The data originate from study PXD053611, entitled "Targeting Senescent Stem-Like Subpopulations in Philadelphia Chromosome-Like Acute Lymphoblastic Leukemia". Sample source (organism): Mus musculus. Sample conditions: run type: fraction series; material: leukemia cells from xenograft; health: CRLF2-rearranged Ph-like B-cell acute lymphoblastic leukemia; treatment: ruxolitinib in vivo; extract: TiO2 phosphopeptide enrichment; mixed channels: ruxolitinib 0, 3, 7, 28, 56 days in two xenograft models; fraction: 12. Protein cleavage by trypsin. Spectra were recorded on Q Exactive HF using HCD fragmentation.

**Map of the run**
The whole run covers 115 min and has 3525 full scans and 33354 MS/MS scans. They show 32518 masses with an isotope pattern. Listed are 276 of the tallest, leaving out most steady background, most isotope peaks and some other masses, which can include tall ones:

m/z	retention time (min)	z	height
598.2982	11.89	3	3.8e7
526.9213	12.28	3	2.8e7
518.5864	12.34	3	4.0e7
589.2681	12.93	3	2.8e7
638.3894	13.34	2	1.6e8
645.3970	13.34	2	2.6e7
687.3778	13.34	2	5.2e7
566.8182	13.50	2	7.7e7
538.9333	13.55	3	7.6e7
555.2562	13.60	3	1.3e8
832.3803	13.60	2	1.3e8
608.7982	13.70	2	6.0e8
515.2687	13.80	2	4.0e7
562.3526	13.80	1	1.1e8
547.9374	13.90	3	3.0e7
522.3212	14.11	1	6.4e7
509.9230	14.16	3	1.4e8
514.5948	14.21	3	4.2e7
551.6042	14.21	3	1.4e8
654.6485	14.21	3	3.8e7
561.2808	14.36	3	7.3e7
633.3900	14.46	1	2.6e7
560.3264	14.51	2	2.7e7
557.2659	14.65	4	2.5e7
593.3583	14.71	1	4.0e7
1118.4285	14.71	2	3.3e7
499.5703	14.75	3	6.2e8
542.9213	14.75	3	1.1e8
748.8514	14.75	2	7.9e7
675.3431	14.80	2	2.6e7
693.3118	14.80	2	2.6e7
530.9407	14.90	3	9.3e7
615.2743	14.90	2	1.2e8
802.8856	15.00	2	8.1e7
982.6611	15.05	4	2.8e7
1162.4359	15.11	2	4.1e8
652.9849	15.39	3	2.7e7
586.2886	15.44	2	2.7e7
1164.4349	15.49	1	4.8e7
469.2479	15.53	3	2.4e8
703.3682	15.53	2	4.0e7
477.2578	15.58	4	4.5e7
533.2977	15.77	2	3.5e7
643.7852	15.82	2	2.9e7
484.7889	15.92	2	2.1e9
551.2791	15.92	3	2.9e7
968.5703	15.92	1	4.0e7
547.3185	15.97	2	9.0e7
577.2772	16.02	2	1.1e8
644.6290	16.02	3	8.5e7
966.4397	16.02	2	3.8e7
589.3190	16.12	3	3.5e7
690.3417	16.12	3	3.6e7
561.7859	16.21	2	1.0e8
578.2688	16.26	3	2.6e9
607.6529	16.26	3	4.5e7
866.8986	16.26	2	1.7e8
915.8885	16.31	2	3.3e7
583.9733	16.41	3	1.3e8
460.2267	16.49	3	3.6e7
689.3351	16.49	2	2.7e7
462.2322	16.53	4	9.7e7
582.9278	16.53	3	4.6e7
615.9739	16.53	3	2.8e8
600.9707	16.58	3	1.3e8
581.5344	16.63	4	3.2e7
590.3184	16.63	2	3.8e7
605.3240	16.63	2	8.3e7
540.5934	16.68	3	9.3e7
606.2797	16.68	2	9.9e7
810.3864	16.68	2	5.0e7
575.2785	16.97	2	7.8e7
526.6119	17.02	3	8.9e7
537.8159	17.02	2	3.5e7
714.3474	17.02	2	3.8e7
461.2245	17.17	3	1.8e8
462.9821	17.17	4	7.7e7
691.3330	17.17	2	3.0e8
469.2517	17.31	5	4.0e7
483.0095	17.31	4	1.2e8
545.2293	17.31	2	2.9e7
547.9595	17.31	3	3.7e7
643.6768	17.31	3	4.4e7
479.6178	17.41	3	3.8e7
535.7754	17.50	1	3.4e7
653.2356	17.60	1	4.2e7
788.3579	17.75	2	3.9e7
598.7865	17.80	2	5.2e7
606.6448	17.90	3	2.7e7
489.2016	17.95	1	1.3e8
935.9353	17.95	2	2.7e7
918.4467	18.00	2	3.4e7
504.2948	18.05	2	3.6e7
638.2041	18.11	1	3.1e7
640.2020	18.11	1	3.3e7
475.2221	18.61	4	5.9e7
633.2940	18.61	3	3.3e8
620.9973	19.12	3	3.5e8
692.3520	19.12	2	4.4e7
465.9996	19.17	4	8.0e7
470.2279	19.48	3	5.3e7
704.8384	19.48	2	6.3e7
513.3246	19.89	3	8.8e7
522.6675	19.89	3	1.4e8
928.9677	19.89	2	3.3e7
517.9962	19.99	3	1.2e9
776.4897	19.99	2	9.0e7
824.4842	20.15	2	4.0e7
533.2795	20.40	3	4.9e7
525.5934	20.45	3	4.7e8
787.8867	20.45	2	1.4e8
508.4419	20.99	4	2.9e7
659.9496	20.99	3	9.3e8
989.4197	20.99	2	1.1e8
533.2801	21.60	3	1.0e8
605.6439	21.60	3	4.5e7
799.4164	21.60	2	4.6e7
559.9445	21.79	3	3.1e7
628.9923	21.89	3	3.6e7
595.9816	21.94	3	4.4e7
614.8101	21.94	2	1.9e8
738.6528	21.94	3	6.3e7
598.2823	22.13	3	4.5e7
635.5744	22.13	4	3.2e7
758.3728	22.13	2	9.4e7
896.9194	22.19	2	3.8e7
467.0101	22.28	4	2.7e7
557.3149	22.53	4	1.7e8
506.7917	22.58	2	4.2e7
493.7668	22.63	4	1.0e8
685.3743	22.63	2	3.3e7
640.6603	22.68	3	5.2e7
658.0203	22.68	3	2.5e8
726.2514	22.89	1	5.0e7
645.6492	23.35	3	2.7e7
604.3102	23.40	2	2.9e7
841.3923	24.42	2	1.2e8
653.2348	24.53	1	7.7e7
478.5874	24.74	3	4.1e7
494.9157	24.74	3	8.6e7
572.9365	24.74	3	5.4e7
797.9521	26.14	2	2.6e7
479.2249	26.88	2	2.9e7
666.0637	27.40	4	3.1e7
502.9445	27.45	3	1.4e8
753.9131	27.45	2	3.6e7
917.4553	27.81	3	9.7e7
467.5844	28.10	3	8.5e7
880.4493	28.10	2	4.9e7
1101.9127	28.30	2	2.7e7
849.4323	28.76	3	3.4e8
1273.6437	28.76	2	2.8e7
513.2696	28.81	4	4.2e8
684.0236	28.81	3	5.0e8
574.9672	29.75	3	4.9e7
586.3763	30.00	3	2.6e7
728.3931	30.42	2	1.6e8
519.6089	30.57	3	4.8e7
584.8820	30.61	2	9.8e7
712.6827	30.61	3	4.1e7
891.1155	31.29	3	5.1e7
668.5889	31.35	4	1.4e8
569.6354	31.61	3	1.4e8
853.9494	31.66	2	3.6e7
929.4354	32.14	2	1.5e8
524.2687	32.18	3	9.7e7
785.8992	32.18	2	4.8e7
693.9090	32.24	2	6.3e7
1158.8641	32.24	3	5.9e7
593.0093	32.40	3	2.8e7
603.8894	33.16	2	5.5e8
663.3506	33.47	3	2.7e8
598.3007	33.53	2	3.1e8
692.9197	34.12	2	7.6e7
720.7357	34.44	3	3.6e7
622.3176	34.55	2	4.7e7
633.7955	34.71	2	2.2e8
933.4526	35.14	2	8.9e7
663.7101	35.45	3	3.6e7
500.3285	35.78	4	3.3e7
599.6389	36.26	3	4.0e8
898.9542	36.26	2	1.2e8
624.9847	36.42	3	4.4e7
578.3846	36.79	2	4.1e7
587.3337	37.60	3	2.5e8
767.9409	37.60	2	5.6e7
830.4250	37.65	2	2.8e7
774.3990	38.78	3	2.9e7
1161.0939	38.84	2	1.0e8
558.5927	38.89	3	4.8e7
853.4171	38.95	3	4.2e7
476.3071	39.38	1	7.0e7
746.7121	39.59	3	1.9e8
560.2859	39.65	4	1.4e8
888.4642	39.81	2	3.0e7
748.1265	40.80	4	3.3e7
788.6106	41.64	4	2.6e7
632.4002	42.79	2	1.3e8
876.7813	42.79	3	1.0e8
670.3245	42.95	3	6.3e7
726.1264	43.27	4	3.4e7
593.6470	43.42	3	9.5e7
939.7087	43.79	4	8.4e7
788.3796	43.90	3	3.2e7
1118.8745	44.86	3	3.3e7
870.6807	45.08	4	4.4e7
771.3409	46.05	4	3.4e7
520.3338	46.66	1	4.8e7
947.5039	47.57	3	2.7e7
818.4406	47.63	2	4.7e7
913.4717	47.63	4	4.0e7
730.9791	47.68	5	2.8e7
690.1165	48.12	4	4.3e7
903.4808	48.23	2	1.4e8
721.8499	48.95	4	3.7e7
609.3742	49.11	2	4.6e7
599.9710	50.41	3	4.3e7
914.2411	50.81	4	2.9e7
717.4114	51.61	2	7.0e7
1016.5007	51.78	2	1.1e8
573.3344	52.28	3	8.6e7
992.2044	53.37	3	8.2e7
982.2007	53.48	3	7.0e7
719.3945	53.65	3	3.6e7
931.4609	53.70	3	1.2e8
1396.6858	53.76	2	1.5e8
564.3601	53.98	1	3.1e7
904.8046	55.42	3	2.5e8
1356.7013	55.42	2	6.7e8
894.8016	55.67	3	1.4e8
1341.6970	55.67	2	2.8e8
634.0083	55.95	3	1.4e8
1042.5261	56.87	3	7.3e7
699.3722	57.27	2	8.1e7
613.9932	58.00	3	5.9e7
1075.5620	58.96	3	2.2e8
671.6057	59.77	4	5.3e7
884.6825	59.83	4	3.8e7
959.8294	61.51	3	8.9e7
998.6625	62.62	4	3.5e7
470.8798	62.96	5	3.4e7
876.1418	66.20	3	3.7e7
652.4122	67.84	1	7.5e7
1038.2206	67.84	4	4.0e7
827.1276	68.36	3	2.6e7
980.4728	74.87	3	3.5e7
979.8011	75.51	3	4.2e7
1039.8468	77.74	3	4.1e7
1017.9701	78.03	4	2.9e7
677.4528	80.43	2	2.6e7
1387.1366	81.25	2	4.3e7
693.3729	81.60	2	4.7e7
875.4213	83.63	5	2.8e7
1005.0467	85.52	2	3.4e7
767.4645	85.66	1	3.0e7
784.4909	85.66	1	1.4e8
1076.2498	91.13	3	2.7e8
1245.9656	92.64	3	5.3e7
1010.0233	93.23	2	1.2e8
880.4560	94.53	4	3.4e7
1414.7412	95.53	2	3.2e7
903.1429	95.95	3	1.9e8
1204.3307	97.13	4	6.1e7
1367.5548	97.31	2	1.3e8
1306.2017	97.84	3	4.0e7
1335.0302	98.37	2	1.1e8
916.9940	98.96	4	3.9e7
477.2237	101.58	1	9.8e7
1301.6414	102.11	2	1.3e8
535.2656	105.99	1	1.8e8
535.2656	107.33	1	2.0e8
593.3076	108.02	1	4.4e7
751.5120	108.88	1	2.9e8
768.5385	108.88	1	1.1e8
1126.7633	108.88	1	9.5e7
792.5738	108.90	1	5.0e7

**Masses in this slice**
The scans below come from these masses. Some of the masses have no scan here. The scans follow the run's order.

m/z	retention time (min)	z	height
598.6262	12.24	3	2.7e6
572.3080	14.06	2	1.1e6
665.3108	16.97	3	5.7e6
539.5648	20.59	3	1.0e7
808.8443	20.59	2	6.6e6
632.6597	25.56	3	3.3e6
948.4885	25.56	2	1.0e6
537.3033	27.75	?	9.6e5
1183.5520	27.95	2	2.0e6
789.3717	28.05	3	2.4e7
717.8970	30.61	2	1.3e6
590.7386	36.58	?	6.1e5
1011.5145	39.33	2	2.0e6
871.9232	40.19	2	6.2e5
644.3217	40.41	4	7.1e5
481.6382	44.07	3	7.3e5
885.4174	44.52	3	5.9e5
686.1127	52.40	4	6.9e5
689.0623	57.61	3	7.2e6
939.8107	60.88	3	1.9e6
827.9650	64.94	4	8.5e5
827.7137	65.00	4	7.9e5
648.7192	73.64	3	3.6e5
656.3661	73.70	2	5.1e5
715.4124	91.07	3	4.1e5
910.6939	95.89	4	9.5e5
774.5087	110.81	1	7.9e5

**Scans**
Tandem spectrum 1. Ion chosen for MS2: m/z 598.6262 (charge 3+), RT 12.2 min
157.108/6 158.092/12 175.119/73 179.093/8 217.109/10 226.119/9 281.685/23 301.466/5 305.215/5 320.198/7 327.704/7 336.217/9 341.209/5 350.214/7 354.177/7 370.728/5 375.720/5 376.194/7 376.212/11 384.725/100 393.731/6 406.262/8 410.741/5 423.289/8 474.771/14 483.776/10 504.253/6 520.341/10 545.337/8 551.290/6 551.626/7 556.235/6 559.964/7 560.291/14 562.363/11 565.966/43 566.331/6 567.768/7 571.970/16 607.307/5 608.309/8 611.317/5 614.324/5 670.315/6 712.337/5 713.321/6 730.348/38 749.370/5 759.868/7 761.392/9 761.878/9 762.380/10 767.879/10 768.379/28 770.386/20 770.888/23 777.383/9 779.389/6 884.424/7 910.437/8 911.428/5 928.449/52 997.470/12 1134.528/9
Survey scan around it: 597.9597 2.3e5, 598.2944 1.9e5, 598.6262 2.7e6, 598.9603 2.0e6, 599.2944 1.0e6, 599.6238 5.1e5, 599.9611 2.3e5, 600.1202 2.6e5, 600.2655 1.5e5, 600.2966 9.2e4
Annotated peaks: none
Top candidate: unidentified

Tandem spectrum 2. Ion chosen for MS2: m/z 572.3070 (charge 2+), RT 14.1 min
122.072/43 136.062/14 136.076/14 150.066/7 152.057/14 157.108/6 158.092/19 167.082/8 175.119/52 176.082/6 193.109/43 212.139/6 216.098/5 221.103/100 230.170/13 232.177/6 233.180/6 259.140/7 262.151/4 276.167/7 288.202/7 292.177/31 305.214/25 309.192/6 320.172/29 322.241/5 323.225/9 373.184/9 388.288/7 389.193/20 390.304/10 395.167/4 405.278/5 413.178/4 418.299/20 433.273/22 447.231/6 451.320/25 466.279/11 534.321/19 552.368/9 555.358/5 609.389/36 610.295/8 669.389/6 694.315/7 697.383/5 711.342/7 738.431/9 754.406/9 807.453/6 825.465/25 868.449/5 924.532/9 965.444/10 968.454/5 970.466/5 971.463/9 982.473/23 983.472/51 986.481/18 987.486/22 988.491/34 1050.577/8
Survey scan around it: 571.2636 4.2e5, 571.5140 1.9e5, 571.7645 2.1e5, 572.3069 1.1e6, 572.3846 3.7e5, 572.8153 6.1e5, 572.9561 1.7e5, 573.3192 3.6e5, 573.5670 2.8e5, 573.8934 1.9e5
Annotated peaks:
y1 +R: 175.12
y2 +T: 276.17
y4 +GN: 447.23
y5 +Y: 610.30
y6 +T: 711.34
b1 +[TMTpro]-Q: 433.27
b2 +T: 534.32
b3 +Y: 697.38
b4 +G: 754.41
b5 +N: 868.45
y1-H2O: 157.11
y1-NH3: 158.09
y2-NH3: 259.14
y3-NH3: 373.18
y6-NH3: 694.32
a1: 405.28
a3: 669.39
Y immonium: 136.08
intact tag: 305.21
Top candidate: [TMTpro]-QTYGNTR, probability 0.99

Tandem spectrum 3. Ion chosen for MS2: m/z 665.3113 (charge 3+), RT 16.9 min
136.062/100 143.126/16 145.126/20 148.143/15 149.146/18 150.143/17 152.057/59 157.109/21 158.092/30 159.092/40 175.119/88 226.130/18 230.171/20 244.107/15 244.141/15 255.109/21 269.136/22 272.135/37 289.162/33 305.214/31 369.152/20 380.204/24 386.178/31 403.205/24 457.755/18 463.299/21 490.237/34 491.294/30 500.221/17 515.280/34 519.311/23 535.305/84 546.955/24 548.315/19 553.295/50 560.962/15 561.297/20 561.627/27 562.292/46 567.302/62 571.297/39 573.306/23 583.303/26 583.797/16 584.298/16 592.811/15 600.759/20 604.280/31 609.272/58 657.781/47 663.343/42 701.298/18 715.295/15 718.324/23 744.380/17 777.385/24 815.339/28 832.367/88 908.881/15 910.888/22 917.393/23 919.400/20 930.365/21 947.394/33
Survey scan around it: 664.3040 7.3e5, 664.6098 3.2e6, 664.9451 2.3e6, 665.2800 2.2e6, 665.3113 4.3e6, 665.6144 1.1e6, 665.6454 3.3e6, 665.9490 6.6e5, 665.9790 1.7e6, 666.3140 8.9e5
Annotated peaks:
y1 +R: 175.12
y2 +N: 289.16
y3 +N: 403.21
y4 +S: 490.24
y5 +N: 604.28
y6 +N: 718.32
y7 +N: 832.37
y8 +D: 947.39
y10 2+ +NR: 609.27
b1 +[TMTpro]-W: 491.29
b2 +G: 548.32
b3 +N[Deamidated]: 663.34
b4 +N: 777.39
y1-H2O: 157.11
y1-NH3: 158.09
y2-NH3: 272.14
y3-NH3: 386.18
y6-NH3: 701.30
y7-NH3: 815.34
y8-NH3: 930.37
y10-NH3 2+: 600.76
y11-NH3 2+: 657.78
y12-NH3 2+: 715.30
a1: 463.30
internal-N[Deamidated]NNR: 500.22
W immonium: 159.09
intact tag: 305.21
Top candidate: [TMTpro]-WGN[Deamidated]NNRDNNNSNNR, probability 0.75; [TMTpro]-WGNN[Deamidated]NRDNNNSNNR, probability 0.25

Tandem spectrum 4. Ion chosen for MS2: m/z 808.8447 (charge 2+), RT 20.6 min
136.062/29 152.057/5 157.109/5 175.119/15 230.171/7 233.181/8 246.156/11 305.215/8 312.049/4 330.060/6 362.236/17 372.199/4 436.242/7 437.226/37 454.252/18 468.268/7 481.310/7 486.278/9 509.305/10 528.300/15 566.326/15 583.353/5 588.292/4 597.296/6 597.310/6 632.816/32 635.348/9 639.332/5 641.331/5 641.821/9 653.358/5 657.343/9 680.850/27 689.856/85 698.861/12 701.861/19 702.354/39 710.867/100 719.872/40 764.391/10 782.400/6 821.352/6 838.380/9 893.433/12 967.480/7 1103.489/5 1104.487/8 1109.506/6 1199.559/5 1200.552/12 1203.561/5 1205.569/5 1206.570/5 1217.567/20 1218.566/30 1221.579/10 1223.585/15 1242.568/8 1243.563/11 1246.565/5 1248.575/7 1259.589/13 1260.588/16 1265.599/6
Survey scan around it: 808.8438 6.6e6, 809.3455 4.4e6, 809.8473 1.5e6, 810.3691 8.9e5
Annotated peaks:
y1 +R: 175.12
y2 +A: 246.16
b1 +[TMTpro]-G: 362.24
b2 +F: 509.31
b3 +G: 566.33
y1-H2O: 157.11
y5-H3PO4: 528.30
y6-H3PO4: 657.34
b4-H3PO4: 635.35
b5-H3PO4: 764.39
b6-H3PO4: 893.43
a2: 481.31
intact tag: 305.22
Top candidate: [TMTpro]-GFGS[Phospho]EEGS[Phospho]RAR, probability 0.90

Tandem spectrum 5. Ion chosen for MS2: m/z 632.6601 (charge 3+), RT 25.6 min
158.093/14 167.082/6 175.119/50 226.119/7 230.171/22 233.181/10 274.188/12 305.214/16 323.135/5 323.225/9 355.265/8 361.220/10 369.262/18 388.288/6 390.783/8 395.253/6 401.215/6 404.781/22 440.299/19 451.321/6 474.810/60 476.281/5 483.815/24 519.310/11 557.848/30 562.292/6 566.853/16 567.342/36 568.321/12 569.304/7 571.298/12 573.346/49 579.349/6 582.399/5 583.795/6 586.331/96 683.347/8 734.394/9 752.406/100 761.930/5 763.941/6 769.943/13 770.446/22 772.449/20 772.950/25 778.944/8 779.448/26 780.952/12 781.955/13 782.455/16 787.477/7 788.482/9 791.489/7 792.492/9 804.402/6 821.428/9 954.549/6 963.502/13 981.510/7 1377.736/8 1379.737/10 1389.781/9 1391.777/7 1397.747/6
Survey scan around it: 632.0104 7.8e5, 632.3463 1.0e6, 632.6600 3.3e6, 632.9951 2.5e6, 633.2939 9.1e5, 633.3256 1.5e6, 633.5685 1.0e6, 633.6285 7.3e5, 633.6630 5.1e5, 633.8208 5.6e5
Annotated peaks:
y1 +R: 175.12
y2 +V: 274.19
y3 +S: 361.22
y5 +PQ: 586.33
b1 2+ +[TMTpro]-K[TMTpro]: 369.26
b2 2+ +A: 404.78
b3 2+ +A: 440.30
y1-NH3: 158.09
y5-H2O: 568.32
y5-NH3: 569.30
y7-H3PO4: 752.41
b4-H3PO4 2+: 474.81
internal-PQ: 226.12
intact tag: 305.21
Top candidate: [TMTpro]-K[TMTpro]AAS[Phospho]PS[Phospho]PQSVR, probability 0.99

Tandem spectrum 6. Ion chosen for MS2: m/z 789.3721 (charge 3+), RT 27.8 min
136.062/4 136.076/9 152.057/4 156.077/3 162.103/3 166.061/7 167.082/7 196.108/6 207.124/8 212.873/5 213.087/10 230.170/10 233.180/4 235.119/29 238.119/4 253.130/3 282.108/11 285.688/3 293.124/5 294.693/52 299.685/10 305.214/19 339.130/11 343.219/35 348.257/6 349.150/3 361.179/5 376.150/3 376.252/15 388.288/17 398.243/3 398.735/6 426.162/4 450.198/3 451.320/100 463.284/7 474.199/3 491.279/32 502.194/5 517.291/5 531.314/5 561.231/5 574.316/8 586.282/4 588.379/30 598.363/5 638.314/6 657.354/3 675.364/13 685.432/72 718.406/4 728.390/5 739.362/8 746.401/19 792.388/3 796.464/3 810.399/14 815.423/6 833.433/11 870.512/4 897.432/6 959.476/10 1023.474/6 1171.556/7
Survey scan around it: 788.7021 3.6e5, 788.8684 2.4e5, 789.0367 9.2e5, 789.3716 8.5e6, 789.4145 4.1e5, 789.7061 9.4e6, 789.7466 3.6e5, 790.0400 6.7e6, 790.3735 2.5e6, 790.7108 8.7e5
Annotated peaks:
y1 +K[TMTpro]: 451.32
y2 +H: 588.38
y2 2+: 294.69
y3 +P: 685.43
y3 2+: 343.22
y5 +GQ: 870.51
y6 2+ +Y: 517.29
b1 +[TMTpro]-A: 376.25
b2 +D: 491.28
b3 +M[Oxidation]: 638.31
b4 +T: 739.36
b5 +A: 810.40
b6 +S: 897.43
y4-NH3: 796.46
y4-NH3 2+: 398.74
b3-CH4SO: 574.32
b4-CH4SO: 675.36
b5-CH4SO: 746.40
b5-H2O: 792.39
b6-CH4SO: 833.43
b8-H3PO4: 1023.47
a1: 348.26
a2: 463.28
internal-PH-CO: 207.12
internal-PD: 213.09
internal-PH: 235.12
internal-YGQ: 349.15
internal-PDY: 376.15
internal-PDYGQ: 561.23
Y immonium: 136.08
intact tag: 305.21
Top candidate: [TMTpro]-ADM[Oxidation]TASGS[Phospho]PDYGQPHK[TMTpro], probability 0.95

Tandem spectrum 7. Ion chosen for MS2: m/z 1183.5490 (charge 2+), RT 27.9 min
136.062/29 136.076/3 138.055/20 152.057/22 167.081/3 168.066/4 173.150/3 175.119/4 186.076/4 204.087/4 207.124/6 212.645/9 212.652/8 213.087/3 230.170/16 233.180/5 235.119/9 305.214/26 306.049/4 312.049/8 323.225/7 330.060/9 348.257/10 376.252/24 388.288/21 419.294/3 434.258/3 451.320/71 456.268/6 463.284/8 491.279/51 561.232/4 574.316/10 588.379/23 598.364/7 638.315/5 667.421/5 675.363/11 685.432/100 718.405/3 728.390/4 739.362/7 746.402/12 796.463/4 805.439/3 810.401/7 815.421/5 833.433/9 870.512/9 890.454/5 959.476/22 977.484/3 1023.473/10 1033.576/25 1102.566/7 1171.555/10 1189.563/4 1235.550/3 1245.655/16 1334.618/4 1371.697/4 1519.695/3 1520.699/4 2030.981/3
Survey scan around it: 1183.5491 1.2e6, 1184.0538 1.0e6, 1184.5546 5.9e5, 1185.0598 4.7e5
The same neutral mass as scan 6, in a different charge state and at about the same time. Recurring here: scan 6's b2, b3, b4, b5, y1, y2, y3 and y5.
Annotated peaks:
y1 +K[TMTpro]: 451.32
y2 +H: 588.38
y3 +P: 685.43
y5 +GQ: 870.51
y6 +Y: 1033.58
y8 +PD: 1245.66
b1 +[TMTpro]-A: 376.25
b2 +D: 491.28
b3 +M[Oxidation]: 638.32
b4 +T: 739.36
b5 +A: 810.40
y3-H2O: 667.42
y4-NH3: 796.46
y10-H3PO4: 1371.70
b3-CH4SO: 574.32
b4-CH4SO: 675.36
b5-CH4SO: 746.40
b6-CH4SO: 833.43
b7-CH4SO: 890.45
b8-H3PO4: 1023.47
b10-H3PO4: 1235.55
a1: 348.26
a2: 463.28
internal-PH-CO: 207.12
internal-PD: 213.09
internal-PH: 235.12
internal-PDYGQ: 561.23
Y immonium: 136.08
intact tag: 305.21
Top candidate: [TMTpro]-ADM[Oxidation]TASGS[Phospho]PDYGQPHK[TMTpro], probability 0.90; [TMTpro]-ADM[Oxidation]TAS[Phospho]GSPDYGQPHK[TMTpro], probability 0.10

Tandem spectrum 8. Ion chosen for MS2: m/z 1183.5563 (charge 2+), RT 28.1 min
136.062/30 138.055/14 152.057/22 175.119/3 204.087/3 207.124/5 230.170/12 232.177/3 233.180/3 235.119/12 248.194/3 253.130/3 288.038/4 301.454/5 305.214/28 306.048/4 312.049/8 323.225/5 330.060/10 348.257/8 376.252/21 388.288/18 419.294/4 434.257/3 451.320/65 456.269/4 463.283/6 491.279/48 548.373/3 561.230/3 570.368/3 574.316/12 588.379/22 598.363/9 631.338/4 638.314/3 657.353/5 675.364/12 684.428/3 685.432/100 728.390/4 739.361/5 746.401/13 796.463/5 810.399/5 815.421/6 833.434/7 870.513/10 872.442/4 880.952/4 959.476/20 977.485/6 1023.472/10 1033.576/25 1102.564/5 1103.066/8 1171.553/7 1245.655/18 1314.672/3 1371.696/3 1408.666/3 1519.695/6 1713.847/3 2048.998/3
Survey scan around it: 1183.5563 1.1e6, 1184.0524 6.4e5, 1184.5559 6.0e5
Same neutral mass as scan 6, at another charge and at about the same time. Recurring here: scan 6's b2, b3, b4, b5, y1, y2, y3 and y5.
Annotated peaks:
y1 +K[TMTpro]: 451.32
y2 +H: 588.38
y3 +P: 685.43
y5 +GQ: 870.51
y6 +Y: 1033.58
y8 +PD: 1245.66
b1 +[TMTpro]-A: 376.25
b2 +D: 491.28
b3 +M[Oxidation]: 638.31
b4 +T: 739.36
b5 +A: 810.40
y2-H2O: 570.37
y4-NH3: 796.46
y9-H3PO4: 1314.67
y10-H3PO4: 1371.70
b3-CH4SO: 574.32
b4-CH4SO: 675.36
b5-CH4SO: 746.40
b6-CH4SO: 833.43
b8-H3PO4: 1023.47
a1: 348.26
a2: 463.28
internal-PH-CO: 207.12
internal-PH: 235.12
internal-PDYGQ: 561.23
intact tag: 305.21
Top candidate: [TMTpro]-ADM[Oxidation]TASGS[Phospho]PDYGQPHK[TMTpro], probability 0.90; [TMTpro]-ADM[Oxidation]TAS[Phospho]GSPDYGQPHK[TMTpro], probability 0.05

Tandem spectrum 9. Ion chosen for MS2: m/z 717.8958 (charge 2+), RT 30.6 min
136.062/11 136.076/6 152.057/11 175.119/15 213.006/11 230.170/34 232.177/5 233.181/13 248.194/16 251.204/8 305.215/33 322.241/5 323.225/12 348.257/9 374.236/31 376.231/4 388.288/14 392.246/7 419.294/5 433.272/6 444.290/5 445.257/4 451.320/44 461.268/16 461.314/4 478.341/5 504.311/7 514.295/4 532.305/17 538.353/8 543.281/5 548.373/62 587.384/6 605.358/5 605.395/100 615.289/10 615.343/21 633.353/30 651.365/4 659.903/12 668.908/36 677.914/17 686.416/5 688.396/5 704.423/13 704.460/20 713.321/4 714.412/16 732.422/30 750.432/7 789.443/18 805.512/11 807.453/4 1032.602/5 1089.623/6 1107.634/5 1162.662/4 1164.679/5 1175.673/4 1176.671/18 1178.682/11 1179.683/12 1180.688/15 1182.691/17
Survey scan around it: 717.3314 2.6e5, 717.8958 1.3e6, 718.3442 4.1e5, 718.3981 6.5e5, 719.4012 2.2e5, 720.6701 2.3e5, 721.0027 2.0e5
Annotated peaks:
y1 +K[TMTpro]: 451.32
y2 +P: 548.37
y3 +G: 605.40
y4 +V: 704.46
y5 +T: 805.51
b1 +[TMTpro]-S: 392.25
y3-H2O: 587.38
b2-H3PO4: 461.27
b3-H3PO4: 532.31
b4-H3PO4: 633.35
b4-H2O: 713.32
b5-H3PO4: 732.42
b6-H3PO4: 789.44
parent-H3PO4 2+: 668.91
intact tag: 305.22
Top candidate: [TMTpro]-SS[Phospho]ATVGPK[TMTpro], probability 0.85; [TMTpro]-S[Phospho]SATVGPK[TMTpro], probability 0.15

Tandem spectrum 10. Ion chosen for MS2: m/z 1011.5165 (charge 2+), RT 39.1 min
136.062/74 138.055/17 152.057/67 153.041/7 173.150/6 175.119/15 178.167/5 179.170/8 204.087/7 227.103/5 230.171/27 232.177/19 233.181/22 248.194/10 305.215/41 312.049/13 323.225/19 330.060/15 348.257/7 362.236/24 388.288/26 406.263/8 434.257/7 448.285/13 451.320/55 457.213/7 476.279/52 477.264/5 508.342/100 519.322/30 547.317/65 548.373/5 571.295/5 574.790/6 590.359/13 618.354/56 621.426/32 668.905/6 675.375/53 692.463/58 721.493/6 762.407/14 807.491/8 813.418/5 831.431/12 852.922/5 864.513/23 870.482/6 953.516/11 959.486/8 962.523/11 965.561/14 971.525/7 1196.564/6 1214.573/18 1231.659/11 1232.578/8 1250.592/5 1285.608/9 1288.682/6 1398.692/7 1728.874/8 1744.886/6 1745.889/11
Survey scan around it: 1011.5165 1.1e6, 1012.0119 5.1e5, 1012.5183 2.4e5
Annotated peaks:
y1 +K[TMTpro]: 451.32
y2 +G: 508.34
y3 +L: 621.43
y4 +A: 692.46
y5 +D: 807.49
y6 +G: 864.51
y7 +T: 965.56
b1 +[TMTpro]-G: 362.24
b2 +N: 476.28
b3 +A: 547.32
b4 +A: 618.35
b5 +G: 675.38
b6 +S: 762.41
b7-H3PO4: 831.43
b8-H3PO4: 959.49
b11-H3PO4: 1232.58
a2: 448.29
a3: 519.32
a4: 590.36
parent-H3PO4 2+: 962.52
intact tag: 305.22
Top candidate: [TMTpro]-GNAAGSS[Phospho]QTGDALGK[TMTpro], probability 0.95

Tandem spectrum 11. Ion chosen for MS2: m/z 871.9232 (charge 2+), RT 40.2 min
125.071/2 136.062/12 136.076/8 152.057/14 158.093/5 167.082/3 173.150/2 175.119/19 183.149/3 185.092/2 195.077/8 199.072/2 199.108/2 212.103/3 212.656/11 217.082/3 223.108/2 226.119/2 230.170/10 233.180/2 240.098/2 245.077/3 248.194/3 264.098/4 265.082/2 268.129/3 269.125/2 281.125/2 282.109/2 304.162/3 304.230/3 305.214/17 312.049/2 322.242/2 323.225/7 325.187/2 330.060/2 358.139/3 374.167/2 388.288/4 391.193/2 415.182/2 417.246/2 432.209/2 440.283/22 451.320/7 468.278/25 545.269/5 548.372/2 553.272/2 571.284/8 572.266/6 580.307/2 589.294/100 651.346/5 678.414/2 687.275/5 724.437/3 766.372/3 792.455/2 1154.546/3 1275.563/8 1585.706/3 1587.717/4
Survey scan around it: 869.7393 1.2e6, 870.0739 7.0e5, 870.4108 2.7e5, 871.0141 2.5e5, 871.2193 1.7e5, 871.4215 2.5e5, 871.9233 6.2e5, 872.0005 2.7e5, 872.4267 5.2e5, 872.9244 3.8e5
Annotated peaks:
y1 +R: 175.12
y2 +E: 304.16
y3 +S: 391.19
y5 +PT: 589.29
y11: 1275.56
b1 +[TMTpro]-Y: 468.28
b3 +PL: 678.41
b4 +N: 792.46
b7 +C[Carbamidomethyl]SD: 1154.55
y1-NH3: 158.09
y3-NH3: 374.17
y5-H2O: 571.28
y5-NH3: 572.27
a1: 440.28
internal-SE-H2O: 199.07
internal-PT: 199.11
internal-SE: 217.08
internal-PLN: 325.19
internal-PTSE: 415.18
internal-PLNC[Carbamidomethyl]SD: 687.28
Y immonium: 136.08
intact tag: 305.21
Top candidate: [TMTpro]-YPLNC[Carbamidomethyl]SDPTSER, probability 0.99

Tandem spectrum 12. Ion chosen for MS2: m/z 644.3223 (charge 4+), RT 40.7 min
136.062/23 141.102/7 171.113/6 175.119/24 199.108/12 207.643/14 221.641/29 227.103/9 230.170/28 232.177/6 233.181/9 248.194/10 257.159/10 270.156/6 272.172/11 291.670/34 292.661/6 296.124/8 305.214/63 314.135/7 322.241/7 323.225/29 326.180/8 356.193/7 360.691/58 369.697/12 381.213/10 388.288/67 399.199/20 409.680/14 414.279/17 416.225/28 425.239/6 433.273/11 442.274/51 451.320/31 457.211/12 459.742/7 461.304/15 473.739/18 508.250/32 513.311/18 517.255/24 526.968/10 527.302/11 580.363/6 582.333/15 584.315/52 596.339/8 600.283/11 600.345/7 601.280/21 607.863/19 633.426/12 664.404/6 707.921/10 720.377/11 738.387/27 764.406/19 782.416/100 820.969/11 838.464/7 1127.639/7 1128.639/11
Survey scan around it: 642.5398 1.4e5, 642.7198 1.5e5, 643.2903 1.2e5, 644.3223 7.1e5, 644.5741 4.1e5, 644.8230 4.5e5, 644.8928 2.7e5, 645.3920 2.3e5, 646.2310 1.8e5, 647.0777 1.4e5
Annotated peaks:
y1 +R: 175.12
y4 +PGS: 416.23
y6 +PA: 584.32
y6 2+: 292.66
y8 +PT: 782.42
y9 2+ +K[TMTpro]: 607.86
y10 2+ +L: 664.40
y11 2+ +S: 707.92
y13 2+ +PE: 820.97
b1 +[TMTpro]-H: 442.27
b1 2+: 221.64
b2 +A: 513.31
b2 2+: 257.16
y4-NH3: 399.20
y8-H2O: 764.41
b3-H3PO4: 582.33
b3-H3PO4 2+: 291.67
a1: 414.28
internal-PES-H2O: 296.12
internal-PES: 314.14
internal-SLK[TMTpro]: 633.43
intact tag: 305.21
Top candidate: [TMTpro]-HAS[Phospho]SS[Phospho]PESLK[TMTpro]PTPAPGSR, probability 0.45; [TMTpro]-HASS[Phospho]S[Phospho]PESLK[TMTpro]PTPAPGSR, probability 0.45; [TMTpro]-HAS[Phospho]S[Phospho]SPESLK[TMTpro]PTPAPGSR, probability 0.10

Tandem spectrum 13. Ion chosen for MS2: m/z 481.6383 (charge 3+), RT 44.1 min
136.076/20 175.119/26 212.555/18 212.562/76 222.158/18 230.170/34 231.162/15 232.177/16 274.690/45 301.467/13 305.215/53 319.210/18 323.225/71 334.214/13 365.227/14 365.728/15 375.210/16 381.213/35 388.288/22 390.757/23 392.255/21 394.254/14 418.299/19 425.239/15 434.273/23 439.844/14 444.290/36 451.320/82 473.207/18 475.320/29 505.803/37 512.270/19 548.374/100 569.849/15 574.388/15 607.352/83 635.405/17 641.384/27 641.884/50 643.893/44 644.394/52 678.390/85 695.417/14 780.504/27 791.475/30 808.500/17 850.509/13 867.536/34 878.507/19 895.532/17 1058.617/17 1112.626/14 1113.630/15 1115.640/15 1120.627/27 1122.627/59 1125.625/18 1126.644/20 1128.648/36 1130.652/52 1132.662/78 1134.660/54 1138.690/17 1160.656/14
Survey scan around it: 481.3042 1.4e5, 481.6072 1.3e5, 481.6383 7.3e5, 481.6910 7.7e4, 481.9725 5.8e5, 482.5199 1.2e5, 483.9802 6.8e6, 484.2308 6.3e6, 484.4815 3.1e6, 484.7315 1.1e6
Annotated peaks:
y1 +K[TMTpro]: 451.32
y2 +P: 548.37
y2 2+: 274.69
y3 +S: 635.41
b1 2+ +[TMTpro]-R: 231.16
b3 +YA: 695.42
b4 +L: 808.50
b5 +S: 895.53
b2-NH3: 607.35
b3-NH3: 678.39
b4-NH3: 791.48
b5-NH3: 878.51
a4: 780.50
a5: 867.54
Y immonium: 136.08
intact tag: 305.22
Top candidate: [TMTpro]-RYALSPK[TMTpro], probability 0.98

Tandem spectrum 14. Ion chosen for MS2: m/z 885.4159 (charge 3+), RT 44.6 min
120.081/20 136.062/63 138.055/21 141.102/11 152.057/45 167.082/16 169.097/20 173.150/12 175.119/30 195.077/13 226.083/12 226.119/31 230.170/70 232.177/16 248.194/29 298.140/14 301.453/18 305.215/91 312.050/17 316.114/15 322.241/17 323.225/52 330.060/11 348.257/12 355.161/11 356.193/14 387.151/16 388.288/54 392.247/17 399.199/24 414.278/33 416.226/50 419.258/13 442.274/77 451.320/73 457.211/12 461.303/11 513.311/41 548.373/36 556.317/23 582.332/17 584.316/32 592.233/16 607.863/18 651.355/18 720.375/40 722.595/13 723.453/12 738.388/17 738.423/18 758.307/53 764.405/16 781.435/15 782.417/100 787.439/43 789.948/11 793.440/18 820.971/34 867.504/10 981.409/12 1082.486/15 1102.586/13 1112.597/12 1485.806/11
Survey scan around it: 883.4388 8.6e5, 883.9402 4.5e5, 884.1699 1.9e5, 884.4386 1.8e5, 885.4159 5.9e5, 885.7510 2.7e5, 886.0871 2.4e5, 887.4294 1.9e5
Annotated peaks:
y1 +R: 175.12
y4 +PGS: 416.23
y6 +PA: 584.32
y8 +PT: 782.42
y9 2+ +K[TMTpro]: 607.86
y13 2+: 820.97
b1 +[TMTpro]-H: 442.27
b2 +A: 513.31
y4-NH3: 399.20
y8-H2O: 764.41
b3-H3PO4: 582.33
a1: 414.28
internal-APG: 226.12
intact tag: 305.22
Top candidate: [TMTpro]-HAS[Phospho]S[Phospho]S[Phospho]PESLK[TMTpro]PTPAPGSR, probability 0.85; [TMTpro]-HASS[Phospho]S[Phospho]PES[Phospho]LK[TMTpro]PTPAPGSR, probability 0.05

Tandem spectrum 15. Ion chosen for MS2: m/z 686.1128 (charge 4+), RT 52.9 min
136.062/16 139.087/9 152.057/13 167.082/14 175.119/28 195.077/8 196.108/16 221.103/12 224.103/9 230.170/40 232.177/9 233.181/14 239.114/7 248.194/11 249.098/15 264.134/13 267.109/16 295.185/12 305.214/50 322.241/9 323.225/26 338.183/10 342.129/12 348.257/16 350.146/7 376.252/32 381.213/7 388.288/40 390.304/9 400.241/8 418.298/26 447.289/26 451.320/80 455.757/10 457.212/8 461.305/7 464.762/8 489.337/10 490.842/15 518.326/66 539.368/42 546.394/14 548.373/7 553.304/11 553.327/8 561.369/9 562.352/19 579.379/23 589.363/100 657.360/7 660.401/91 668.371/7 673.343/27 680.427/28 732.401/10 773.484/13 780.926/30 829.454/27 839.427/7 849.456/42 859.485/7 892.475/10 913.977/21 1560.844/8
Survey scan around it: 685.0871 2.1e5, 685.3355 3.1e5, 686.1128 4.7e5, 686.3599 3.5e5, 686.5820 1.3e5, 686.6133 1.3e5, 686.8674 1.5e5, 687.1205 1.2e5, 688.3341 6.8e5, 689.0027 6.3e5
Annotated peaks:
y1 +R: 175.12
y2 +Y: 338.18
y5 +PTH: 673.34
y6 2+ +K[TMTpro]: 553.33
y8 2+ +TE: 668.37
y9 2+ +Q: 732.40
y10 +P: 1560.84
y10 2+: 780.93
y11 2+ +P: 829.45
y11 3+: 553.30
b1 +[TMTpro]-A: 376.25
b2 +A: 447.29
b3 +A: 518.33
b4 +A: 589.36
b5 +A: 660.40
b6 +L: 773.48
y13-H3PO4 2+: 892.48
a1: 348.26
a4: 561.37
intact tag: 305.21
Top candidate: [TMTpro]-AAAAALSGS[Phospho]PPQTEK[TMTpro]PTHYR, probability 0.95

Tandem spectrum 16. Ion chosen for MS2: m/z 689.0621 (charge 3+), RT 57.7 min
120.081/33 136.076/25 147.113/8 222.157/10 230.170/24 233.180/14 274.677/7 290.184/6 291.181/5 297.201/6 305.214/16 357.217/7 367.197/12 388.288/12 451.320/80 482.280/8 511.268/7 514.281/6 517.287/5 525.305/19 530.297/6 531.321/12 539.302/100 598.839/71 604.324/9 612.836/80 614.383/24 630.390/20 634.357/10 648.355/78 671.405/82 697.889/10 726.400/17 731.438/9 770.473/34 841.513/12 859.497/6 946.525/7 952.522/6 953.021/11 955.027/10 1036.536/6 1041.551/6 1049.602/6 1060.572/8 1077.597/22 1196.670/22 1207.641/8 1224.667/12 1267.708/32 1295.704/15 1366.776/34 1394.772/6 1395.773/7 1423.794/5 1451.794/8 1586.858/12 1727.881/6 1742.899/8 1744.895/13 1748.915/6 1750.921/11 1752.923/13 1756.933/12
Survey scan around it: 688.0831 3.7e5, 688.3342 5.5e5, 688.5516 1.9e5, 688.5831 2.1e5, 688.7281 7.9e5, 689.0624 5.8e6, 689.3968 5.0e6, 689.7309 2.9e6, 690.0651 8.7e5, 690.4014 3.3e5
Annotated peaks:
y1 +K[TMTpro]: 451.32
y2 +Y: 614.38
y3 +G: 671.41
y4 +V: 770.47
y5 +A: 841.51
b2 2+ +[TMTpro]-SR: 274.68
b6 2+: 482.28
b7 +N: 1077.60
b7 2+: 539.30
b8 +F: 1224.67
b8 2+: 612.84
b9 +A: 1295.70
b9 2+: 648.36
b10 +V: 1394.77
b10 2+: 697.89
b11 +G: 1451.79
b11 2+: 726.40
b2-NH3: 531.32
b3-NH3: 630.39
b4-NH3: 731.44
b5-NH3: 859.50
b6-NH3: 946.53
b7-NH3: 1060.57
b7-H2O 2+: 530.30
b8-NH3: 1207.64
b8-NH3 2+: 604.32
a7: 1049.60
a8: 1196.67
a9: 1267.71
a10: 1366.78
a11: 1423.79
F immonium: 120.08
Y immonium: 136.08
intact tag: 305.21
b10 M+1: 1395.77
Top candidate: [TMTpro]-SRVTQSNFAVGYK[TMTpro], probability 0.99

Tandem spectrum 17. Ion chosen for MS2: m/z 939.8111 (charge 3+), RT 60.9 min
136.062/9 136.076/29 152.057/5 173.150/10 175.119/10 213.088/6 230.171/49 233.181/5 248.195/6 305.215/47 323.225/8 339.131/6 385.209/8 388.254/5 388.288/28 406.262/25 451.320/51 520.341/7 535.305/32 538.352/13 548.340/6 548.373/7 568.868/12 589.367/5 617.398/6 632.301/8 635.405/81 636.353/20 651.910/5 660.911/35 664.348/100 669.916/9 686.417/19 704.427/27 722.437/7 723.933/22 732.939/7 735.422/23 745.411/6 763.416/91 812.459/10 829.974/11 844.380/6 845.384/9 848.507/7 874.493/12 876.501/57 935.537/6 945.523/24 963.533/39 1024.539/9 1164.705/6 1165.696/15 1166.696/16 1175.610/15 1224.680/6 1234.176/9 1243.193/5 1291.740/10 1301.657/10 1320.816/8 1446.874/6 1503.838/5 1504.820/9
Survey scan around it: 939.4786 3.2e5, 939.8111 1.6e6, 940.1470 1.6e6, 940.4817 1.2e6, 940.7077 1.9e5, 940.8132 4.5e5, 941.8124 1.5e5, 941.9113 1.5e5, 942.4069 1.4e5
Annotated peaks:
y1 +K[TMTpro]: 451.32
y2 +S: 538.35
y3 +P: 635.41
b1 +[TMTpro]-T: 406.26
b2 +E: 535.31
b3 +E: 664.35
b4 +V: 763.42
b5 +L: 876.50
b6 +S: 963.53
b8 +PD: 1175.61
y2-H2O: 520.34
y3-H2O: 617.40
y4-H3PO4: 704.43
y5-H3PO4 2+: 568.87
y7-H3PO4: 1320.82
y7-H3PO4 2+: 660.91
b4-H2O: 745.41
b6-H2O: 945.52
b10-H3PO4: 1301.66
a3: 636.35
a4: 735.42
a5: 848.51
a6: 935.54
internal-PD: 213.09
intact tag: 305.22
Top candidate: [TMTpro]-TEEVLSPDGS[Phospho]PSK[TMTpro]S[Phospho]PSK[TMTpro], probability 0.90; [TMTpro]-TEEVLSPDGS[Phospho]PS[Phospho]K[TMTpro]SPSK[TMTpro], probability 0.05

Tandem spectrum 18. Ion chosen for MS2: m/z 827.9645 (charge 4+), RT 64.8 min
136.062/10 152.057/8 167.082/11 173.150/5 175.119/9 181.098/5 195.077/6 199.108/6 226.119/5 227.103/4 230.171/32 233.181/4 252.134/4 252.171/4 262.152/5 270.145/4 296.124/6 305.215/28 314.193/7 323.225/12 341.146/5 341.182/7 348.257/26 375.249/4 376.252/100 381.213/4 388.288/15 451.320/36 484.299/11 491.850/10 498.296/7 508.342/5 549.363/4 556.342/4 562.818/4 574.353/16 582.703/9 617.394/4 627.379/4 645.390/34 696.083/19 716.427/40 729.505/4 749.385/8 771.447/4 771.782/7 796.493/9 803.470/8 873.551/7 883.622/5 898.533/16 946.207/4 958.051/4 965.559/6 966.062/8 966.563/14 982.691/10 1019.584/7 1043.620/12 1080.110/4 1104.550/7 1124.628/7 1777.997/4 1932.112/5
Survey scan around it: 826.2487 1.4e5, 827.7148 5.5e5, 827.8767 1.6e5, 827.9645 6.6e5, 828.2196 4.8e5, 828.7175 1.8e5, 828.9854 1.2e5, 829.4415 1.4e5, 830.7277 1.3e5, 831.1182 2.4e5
Annotated peaks:
y1 +K[TMTpro]: 451.32
y2 +K[TMTpro]: 883.62
y3 +V: 982.69
y3 2+: 491.85
y4 2+ +D: 549.36
y7 2+ +SK[TMTpro]E: 873.55
y7 3+: 582.70
y10 2+ +PQD: 1043.62
y10 3+: 696.08
y12 3+ +PE: 771.45
b1 +[TMTpro]-A: 376.25
b3 +PT: 574.35
b4 +A: 645.39
b5 +A: 716.43
b3-H2O: 556.34
b4-H2O: 627.38
b7-H3PO4: 898.53
b9-H3PO4: 1124.63
a1: 348.26
a4: 617.39
internal-PT-H2O: 181.10
internal-PT: 199.11
internal-PQ: 226.12
internal-PE: 227.10
internal-PTA-H2O: 252.13
internal-PTA: 270.15
internal-PQD: 341.15
internal-PTAA: 341.18
intact tag: 305.22
y12 3+ M+1: 771.78
Top candidate: [TMTpro]-APTAALS[Phospho]PEPQDSK[TMTpro]EDVK[TMTpro]K[TMTpro] via the M+1 peak, probability 0.99

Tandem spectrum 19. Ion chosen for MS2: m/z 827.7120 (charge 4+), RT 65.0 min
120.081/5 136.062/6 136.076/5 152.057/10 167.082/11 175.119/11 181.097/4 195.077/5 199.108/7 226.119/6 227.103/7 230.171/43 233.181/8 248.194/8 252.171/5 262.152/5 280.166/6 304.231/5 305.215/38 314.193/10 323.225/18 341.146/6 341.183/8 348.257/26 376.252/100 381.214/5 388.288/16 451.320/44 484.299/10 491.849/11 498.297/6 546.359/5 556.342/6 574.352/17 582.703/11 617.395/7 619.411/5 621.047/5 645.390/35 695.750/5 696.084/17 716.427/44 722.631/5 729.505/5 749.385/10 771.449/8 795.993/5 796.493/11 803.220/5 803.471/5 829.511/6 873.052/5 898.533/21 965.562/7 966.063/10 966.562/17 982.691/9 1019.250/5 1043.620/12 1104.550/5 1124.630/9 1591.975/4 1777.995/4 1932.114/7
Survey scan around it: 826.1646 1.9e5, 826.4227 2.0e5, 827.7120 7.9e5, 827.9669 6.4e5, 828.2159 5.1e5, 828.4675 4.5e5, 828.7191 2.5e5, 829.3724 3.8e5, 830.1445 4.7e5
Annotated peaks:
y1 +K[TMTpro]: 451.32
y3 +VK[TMTpro]: 982.69
y3 2+: 491.85
y7 3+: 582.70
y8 3+ +D: 621.05
y10 2+ +PQ: 1043.62
y10 3+: 696.08
y12 3+ +PE: 771.45
b1 +[TMTpro]-A: 376.25
b3 +PT: 574.35
b4 +A: 645.39
b5 +A: 716.43
b6 +L: 829.51
b3-H2O: 556.34
b7-H3PO4: 898.53
b9-H3PO4: 1124.63
a1: 348.26
a3: 546.36
a4: 617.40
parent-H3PO4 4+: 803.22
internal-PT-H2O: 181.10
internal-PT: 199.11
internal-PQ: 226.12
internal-PE: 227.10
internal-PQD: 341.15
internal-PTAA: 341.18
intact tag: 305.22
parent-H3PO4 4+ M+1: 803.47
Top candidate: [TMTpro]-APTAALS[Phospho]PEPQDSK[TMTpro]EDVK[TMTpro]K[TMTpro], probability 0.99

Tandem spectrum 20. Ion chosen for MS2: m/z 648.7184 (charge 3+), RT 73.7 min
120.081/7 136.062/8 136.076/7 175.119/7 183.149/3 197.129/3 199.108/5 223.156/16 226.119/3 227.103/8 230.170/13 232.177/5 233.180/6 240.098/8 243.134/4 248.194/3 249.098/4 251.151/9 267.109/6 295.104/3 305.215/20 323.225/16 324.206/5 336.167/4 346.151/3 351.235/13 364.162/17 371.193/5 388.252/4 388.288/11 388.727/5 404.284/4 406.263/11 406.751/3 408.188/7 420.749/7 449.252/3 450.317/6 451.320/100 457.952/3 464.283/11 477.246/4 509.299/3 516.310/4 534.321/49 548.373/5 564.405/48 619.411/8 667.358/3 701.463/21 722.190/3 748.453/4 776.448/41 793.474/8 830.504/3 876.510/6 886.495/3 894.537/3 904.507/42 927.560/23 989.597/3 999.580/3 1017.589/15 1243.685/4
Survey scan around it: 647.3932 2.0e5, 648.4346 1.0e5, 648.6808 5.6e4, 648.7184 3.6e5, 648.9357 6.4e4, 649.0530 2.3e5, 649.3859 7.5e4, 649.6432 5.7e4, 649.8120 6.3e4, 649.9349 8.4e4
Annotated peaks:
y1 +K[TMTpro]: 451.32
y2 +I: 564.41
y3 +H: 701.46
y3 2+: 351.24
y4 +E: 830.50
y5 +P: 927.56
y5 2+: 464.28
b1 +[TMTpro]-T: 406.26
b2 +Q: 534.32
b4 +IQ[Deamidated]: 776.45
b5 +Q: 904.51
b6 +L: 1017.59
b8 +PE: 1243.69
y4-H2O 2+: 406.75
b2-H2O: 516.31
b5-H2O: 886.50
b6-H2O: 999.58
a3: 619.41
a4: 748.45
a5: 876.51
a6: 989.60
internal-PE-CO: 199.11
internal-HI-CO: 223.16
internal-PE: 227.10
internal-IQ[Deamidated]: 243.13
internal-EH-H2O: 249.10
internal-HI: 251.15
internal-EH: 267.11
internal-PEH-H2O: 346.15
internal-PEH: 364.16
internal-QIQ[Deamidated]: 371.19
internal-LPEH: 477.25
intact tag: 305.22
Top candidate: [TMTpro]-TQIQ[Deamidated]QLPEHIK[TMTpro], probability 0.99

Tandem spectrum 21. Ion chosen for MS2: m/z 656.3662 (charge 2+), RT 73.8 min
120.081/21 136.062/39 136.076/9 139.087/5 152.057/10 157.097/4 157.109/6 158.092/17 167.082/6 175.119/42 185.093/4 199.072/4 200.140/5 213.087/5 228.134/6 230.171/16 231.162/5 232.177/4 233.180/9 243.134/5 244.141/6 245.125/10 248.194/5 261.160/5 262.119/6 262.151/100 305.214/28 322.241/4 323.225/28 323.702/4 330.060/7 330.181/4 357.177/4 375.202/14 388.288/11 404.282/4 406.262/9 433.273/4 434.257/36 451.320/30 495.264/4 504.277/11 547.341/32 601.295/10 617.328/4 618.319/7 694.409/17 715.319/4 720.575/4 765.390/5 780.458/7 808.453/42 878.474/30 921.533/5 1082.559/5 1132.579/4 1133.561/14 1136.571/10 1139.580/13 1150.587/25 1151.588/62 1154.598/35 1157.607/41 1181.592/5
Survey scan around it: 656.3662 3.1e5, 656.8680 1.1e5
Annotated peaks:
y1 +R: 175.12
y2 +S: 262.15
y4 +LE: 504.28
y5 +N: 618.32
y6 +F: 765.39
y7 +L: 878.47
b1 +[TMTpro]-E: 434.26
b2 +L: 547.34
b3 +F: 694.41
b4 +N: 808.45
b5 +L: 921.53
y1-H2O: 157.11
y1-NH3: 158.09
y2-H2O: 244.14
y2-NH3: 245.13
y5-NH3: 601.30
a1: 406.26
a4: 780.46
internal-NL-CO: 200.14
internal-NL: 228.13
internal-LE: 243.13
internal-LF: 261.16
internal-FN: 262.12
internal-NLE: 357.18
internal-LFN: 375.20
F immonium: 120.08
intact tag: 305.21
Top candidate: [TMTpro]-ELFNLESR, probability 0.99

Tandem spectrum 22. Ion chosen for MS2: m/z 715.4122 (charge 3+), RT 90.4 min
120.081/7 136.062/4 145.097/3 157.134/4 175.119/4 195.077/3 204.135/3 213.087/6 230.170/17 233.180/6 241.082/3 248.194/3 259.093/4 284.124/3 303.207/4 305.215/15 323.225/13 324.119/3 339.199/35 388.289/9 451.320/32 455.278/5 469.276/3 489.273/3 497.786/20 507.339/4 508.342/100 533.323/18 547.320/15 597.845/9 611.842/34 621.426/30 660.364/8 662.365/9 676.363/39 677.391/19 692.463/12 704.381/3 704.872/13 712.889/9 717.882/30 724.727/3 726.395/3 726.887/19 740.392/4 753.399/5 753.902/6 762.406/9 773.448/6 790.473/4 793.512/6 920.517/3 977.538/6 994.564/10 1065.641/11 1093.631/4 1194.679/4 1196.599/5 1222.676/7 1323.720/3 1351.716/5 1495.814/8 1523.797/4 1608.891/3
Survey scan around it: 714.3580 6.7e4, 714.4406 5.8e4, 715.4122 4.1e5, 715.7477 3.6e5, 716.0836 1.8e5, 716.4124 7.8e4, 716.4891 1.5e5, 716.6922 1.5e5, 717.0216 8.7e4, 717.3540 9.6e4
Annotated peaks:
y1 +K[TMTpro]: 451.32
y2 +G: 508.34
y3 +I: 621.43
y4 +A: 692.46
y5 +T: 793.51
b3 +[TMTpro]-RTD: 677.39
b3 2+: 339.20
b4 +I: 790.47
b5 2+ +F: 469.28
b6 +G: 994.56
b6 2+: 497.79
b7 +V: 1093.63
b7 2+: 547.32
b8 +E: 1222.68
b8 2+: 611.84
b9 +E: 1351.72
b9 2+: 676.36
b10 2+ +T: 726.89
b11 +A: 1523.80
b11 2+: 762.41
b3-NH3: 660.36
b4-NH3: 773.45
b5-NH3: 920.52
b6-NH3: 977.54
b6-NH3 2+: 489.27
b10-H2O 2+: 717.88
b11-H2O 2+: 753.40
a7: 1065.64
a8: 1194.68
a9: 1323.72
a11: 1495.81
internal-EE-H2O: 241.08
internal-EE: 259.09
F immonium: 120.08
intact tag: 305.22
b11-H2O 2+ M+1: 753.90
Top candidate: [TMTpro]-RTDIFGVEETAIGK[TMTpro], probability 0.99

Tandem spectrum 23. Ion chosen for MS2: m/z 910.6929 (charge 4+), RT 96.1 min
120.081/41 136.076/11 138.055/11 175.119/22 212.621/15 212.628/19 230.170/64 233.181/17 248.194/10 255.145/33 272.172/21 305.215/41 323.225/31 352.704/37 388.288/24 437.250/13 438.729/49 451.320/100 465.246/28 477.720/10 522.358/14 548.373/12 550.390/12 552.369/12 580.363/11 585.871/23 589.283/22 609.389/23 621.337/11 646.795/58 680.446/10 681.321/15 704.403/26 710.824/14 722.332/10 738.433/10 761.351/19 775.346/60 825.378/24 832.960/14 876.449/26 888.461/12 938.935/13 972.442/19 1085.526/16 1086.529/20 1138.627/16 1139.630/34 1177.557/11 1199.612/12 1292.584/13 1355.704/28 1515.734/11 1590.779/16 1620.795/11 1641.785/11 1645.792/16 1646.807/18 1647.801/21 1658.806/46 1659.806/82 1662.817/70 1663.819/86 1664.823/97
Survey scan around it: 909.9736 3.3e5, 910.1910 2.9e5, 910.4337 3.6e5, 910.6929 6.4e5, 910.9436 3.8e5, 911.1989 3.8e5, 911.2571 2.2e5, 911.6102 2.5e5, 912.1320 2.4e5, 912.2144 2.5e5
Annotated peaks:
y1 +K[TMTpro]: 451.32
y2 +A: 522.36
y3 +S: 609.39
y4 +E: 738.43
y5 2+ +K[TMTpro]: 585.87
b4: 704.40
b4 2+: 352.70
b6 +GD: 876.45
b6 2+: 438.73
b8 +WD: 1177.56
b8 2+: 589.28
b9 +D: 1292.58
b9 2+: 646.80
b10 2+ +Q: 710.82
b11 2+ +E: 775.35
b14 2+ +VLD: 938.94
y9-H3PO4 2+: 832.96
F immonium: 120.08
Y immonium: 136.08
intact tag: 305.22
Top candidate: [TMTpro]-GRADGDWDDQEVLDYFS[Phospho]DK[TMTpro]ESAK[TMTpro] via the M+1 peak, probability 0.80; [TMTpro]-GRADGDWDDQEVLDY[Phospho]FSDK[TMTpro]ESAK[TMTpro] via the M+1 peak, probability 0.15

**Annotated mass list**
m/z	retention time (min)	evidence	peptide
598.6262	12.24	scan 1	unknown
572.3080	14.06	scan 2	[TMTpro]-QTYGNTR
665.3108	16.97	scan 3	[TMTpro]-WGN[Deamidated]NNRDNNNSNNR (site uncertain)
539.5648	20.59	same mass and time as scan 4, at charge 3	[TMTpro]-GFGS[Phospho]EEGS[Phospho]RAR
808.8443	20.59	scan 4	[TMTpro]-GFGS[Phospho]EEGS[Phospho]RAR
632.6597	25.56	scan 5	[TMTpro]-K[TMTpro]AAS[Phospho]PS[Phospho]PQSVR
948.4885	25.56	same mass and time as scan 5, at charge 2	[TMTpro]-K[TMTpro]AAS[Phospho]PS[Phospho]PQSVR
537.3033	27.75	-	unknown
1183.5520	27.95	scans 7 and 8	[TMTpro]-ADM[Oxidation]TASGS[Phospho]PDYGQPHK[TMTpro] (site uncertain)
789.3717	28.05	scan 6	[TMTpro]-ADM[Oxidation]TASGS[Phospho]PDYGQPHK[TMTpro]
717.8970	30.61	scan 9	[TMTpro]-SS[Phospho]ATVGPK[TMTpro] (site uncertain)
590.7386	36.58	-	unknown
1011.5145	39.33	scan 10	[TMTpro]-GNAAGSS[Phospho]QTGDALGK[TMTpro]
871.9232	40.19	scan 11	[TMTpro]-YPLNC[Carbamidomethyl]SDPTSER
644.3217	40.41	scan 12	[TMTpro]-HAS[Phospho]SS[Phospho]PESLK[TMTpro]PTPAPGSR (site uncertain)
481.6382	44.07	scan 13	[TMTpro]-RYALSPK[TMTpro]
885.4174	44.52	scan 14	[TMTpro]-HAS[Phospho]S[Phospho]S[Phospho]PESLK[TMTpro]PTPAPGSR (site uncertain)
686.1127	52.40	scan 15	[TMTpro]-AAAAALSGS[Phospho]PPQTEK[TMTpro]PTHYR
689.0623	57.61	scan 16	[TMTpro]-SRVTQSNFAVGYK[TMTpro]
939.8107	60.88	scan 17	[TMTpro]-TEEVLSPDGS[Phospho]PSK[TMTpro]S[Phospho]PSK[TMTpro] (site uncertain)
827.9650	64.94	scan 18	[TMTpro]-APTAALS[Phospho]PEPQDSK[TMTpro]EDVK[TMTpro]K[TMTpro] via the M+1 peak
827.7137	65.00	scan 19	[TMTpro]-APTAALS[Phospho]PEPQDSK[TMTpro]EDVK[TMTpro]K[TMTpro]
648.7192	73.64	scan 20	[TMTpro]-TQIQ[Deamidated]QLPEHIK[TMTpro]
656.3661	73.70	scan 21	[TMTpro]-ELFNLESR
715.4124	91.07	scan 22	[TMTpro]-RTDIFGVEETAIGK[TMTpro]
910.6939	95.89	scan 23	[TMTpro]-GRADGDWDDQEVLDYFS[Phospho]DK[TMTpro]ESAK[TMTpro] via the M+1 peak (site uncertain)
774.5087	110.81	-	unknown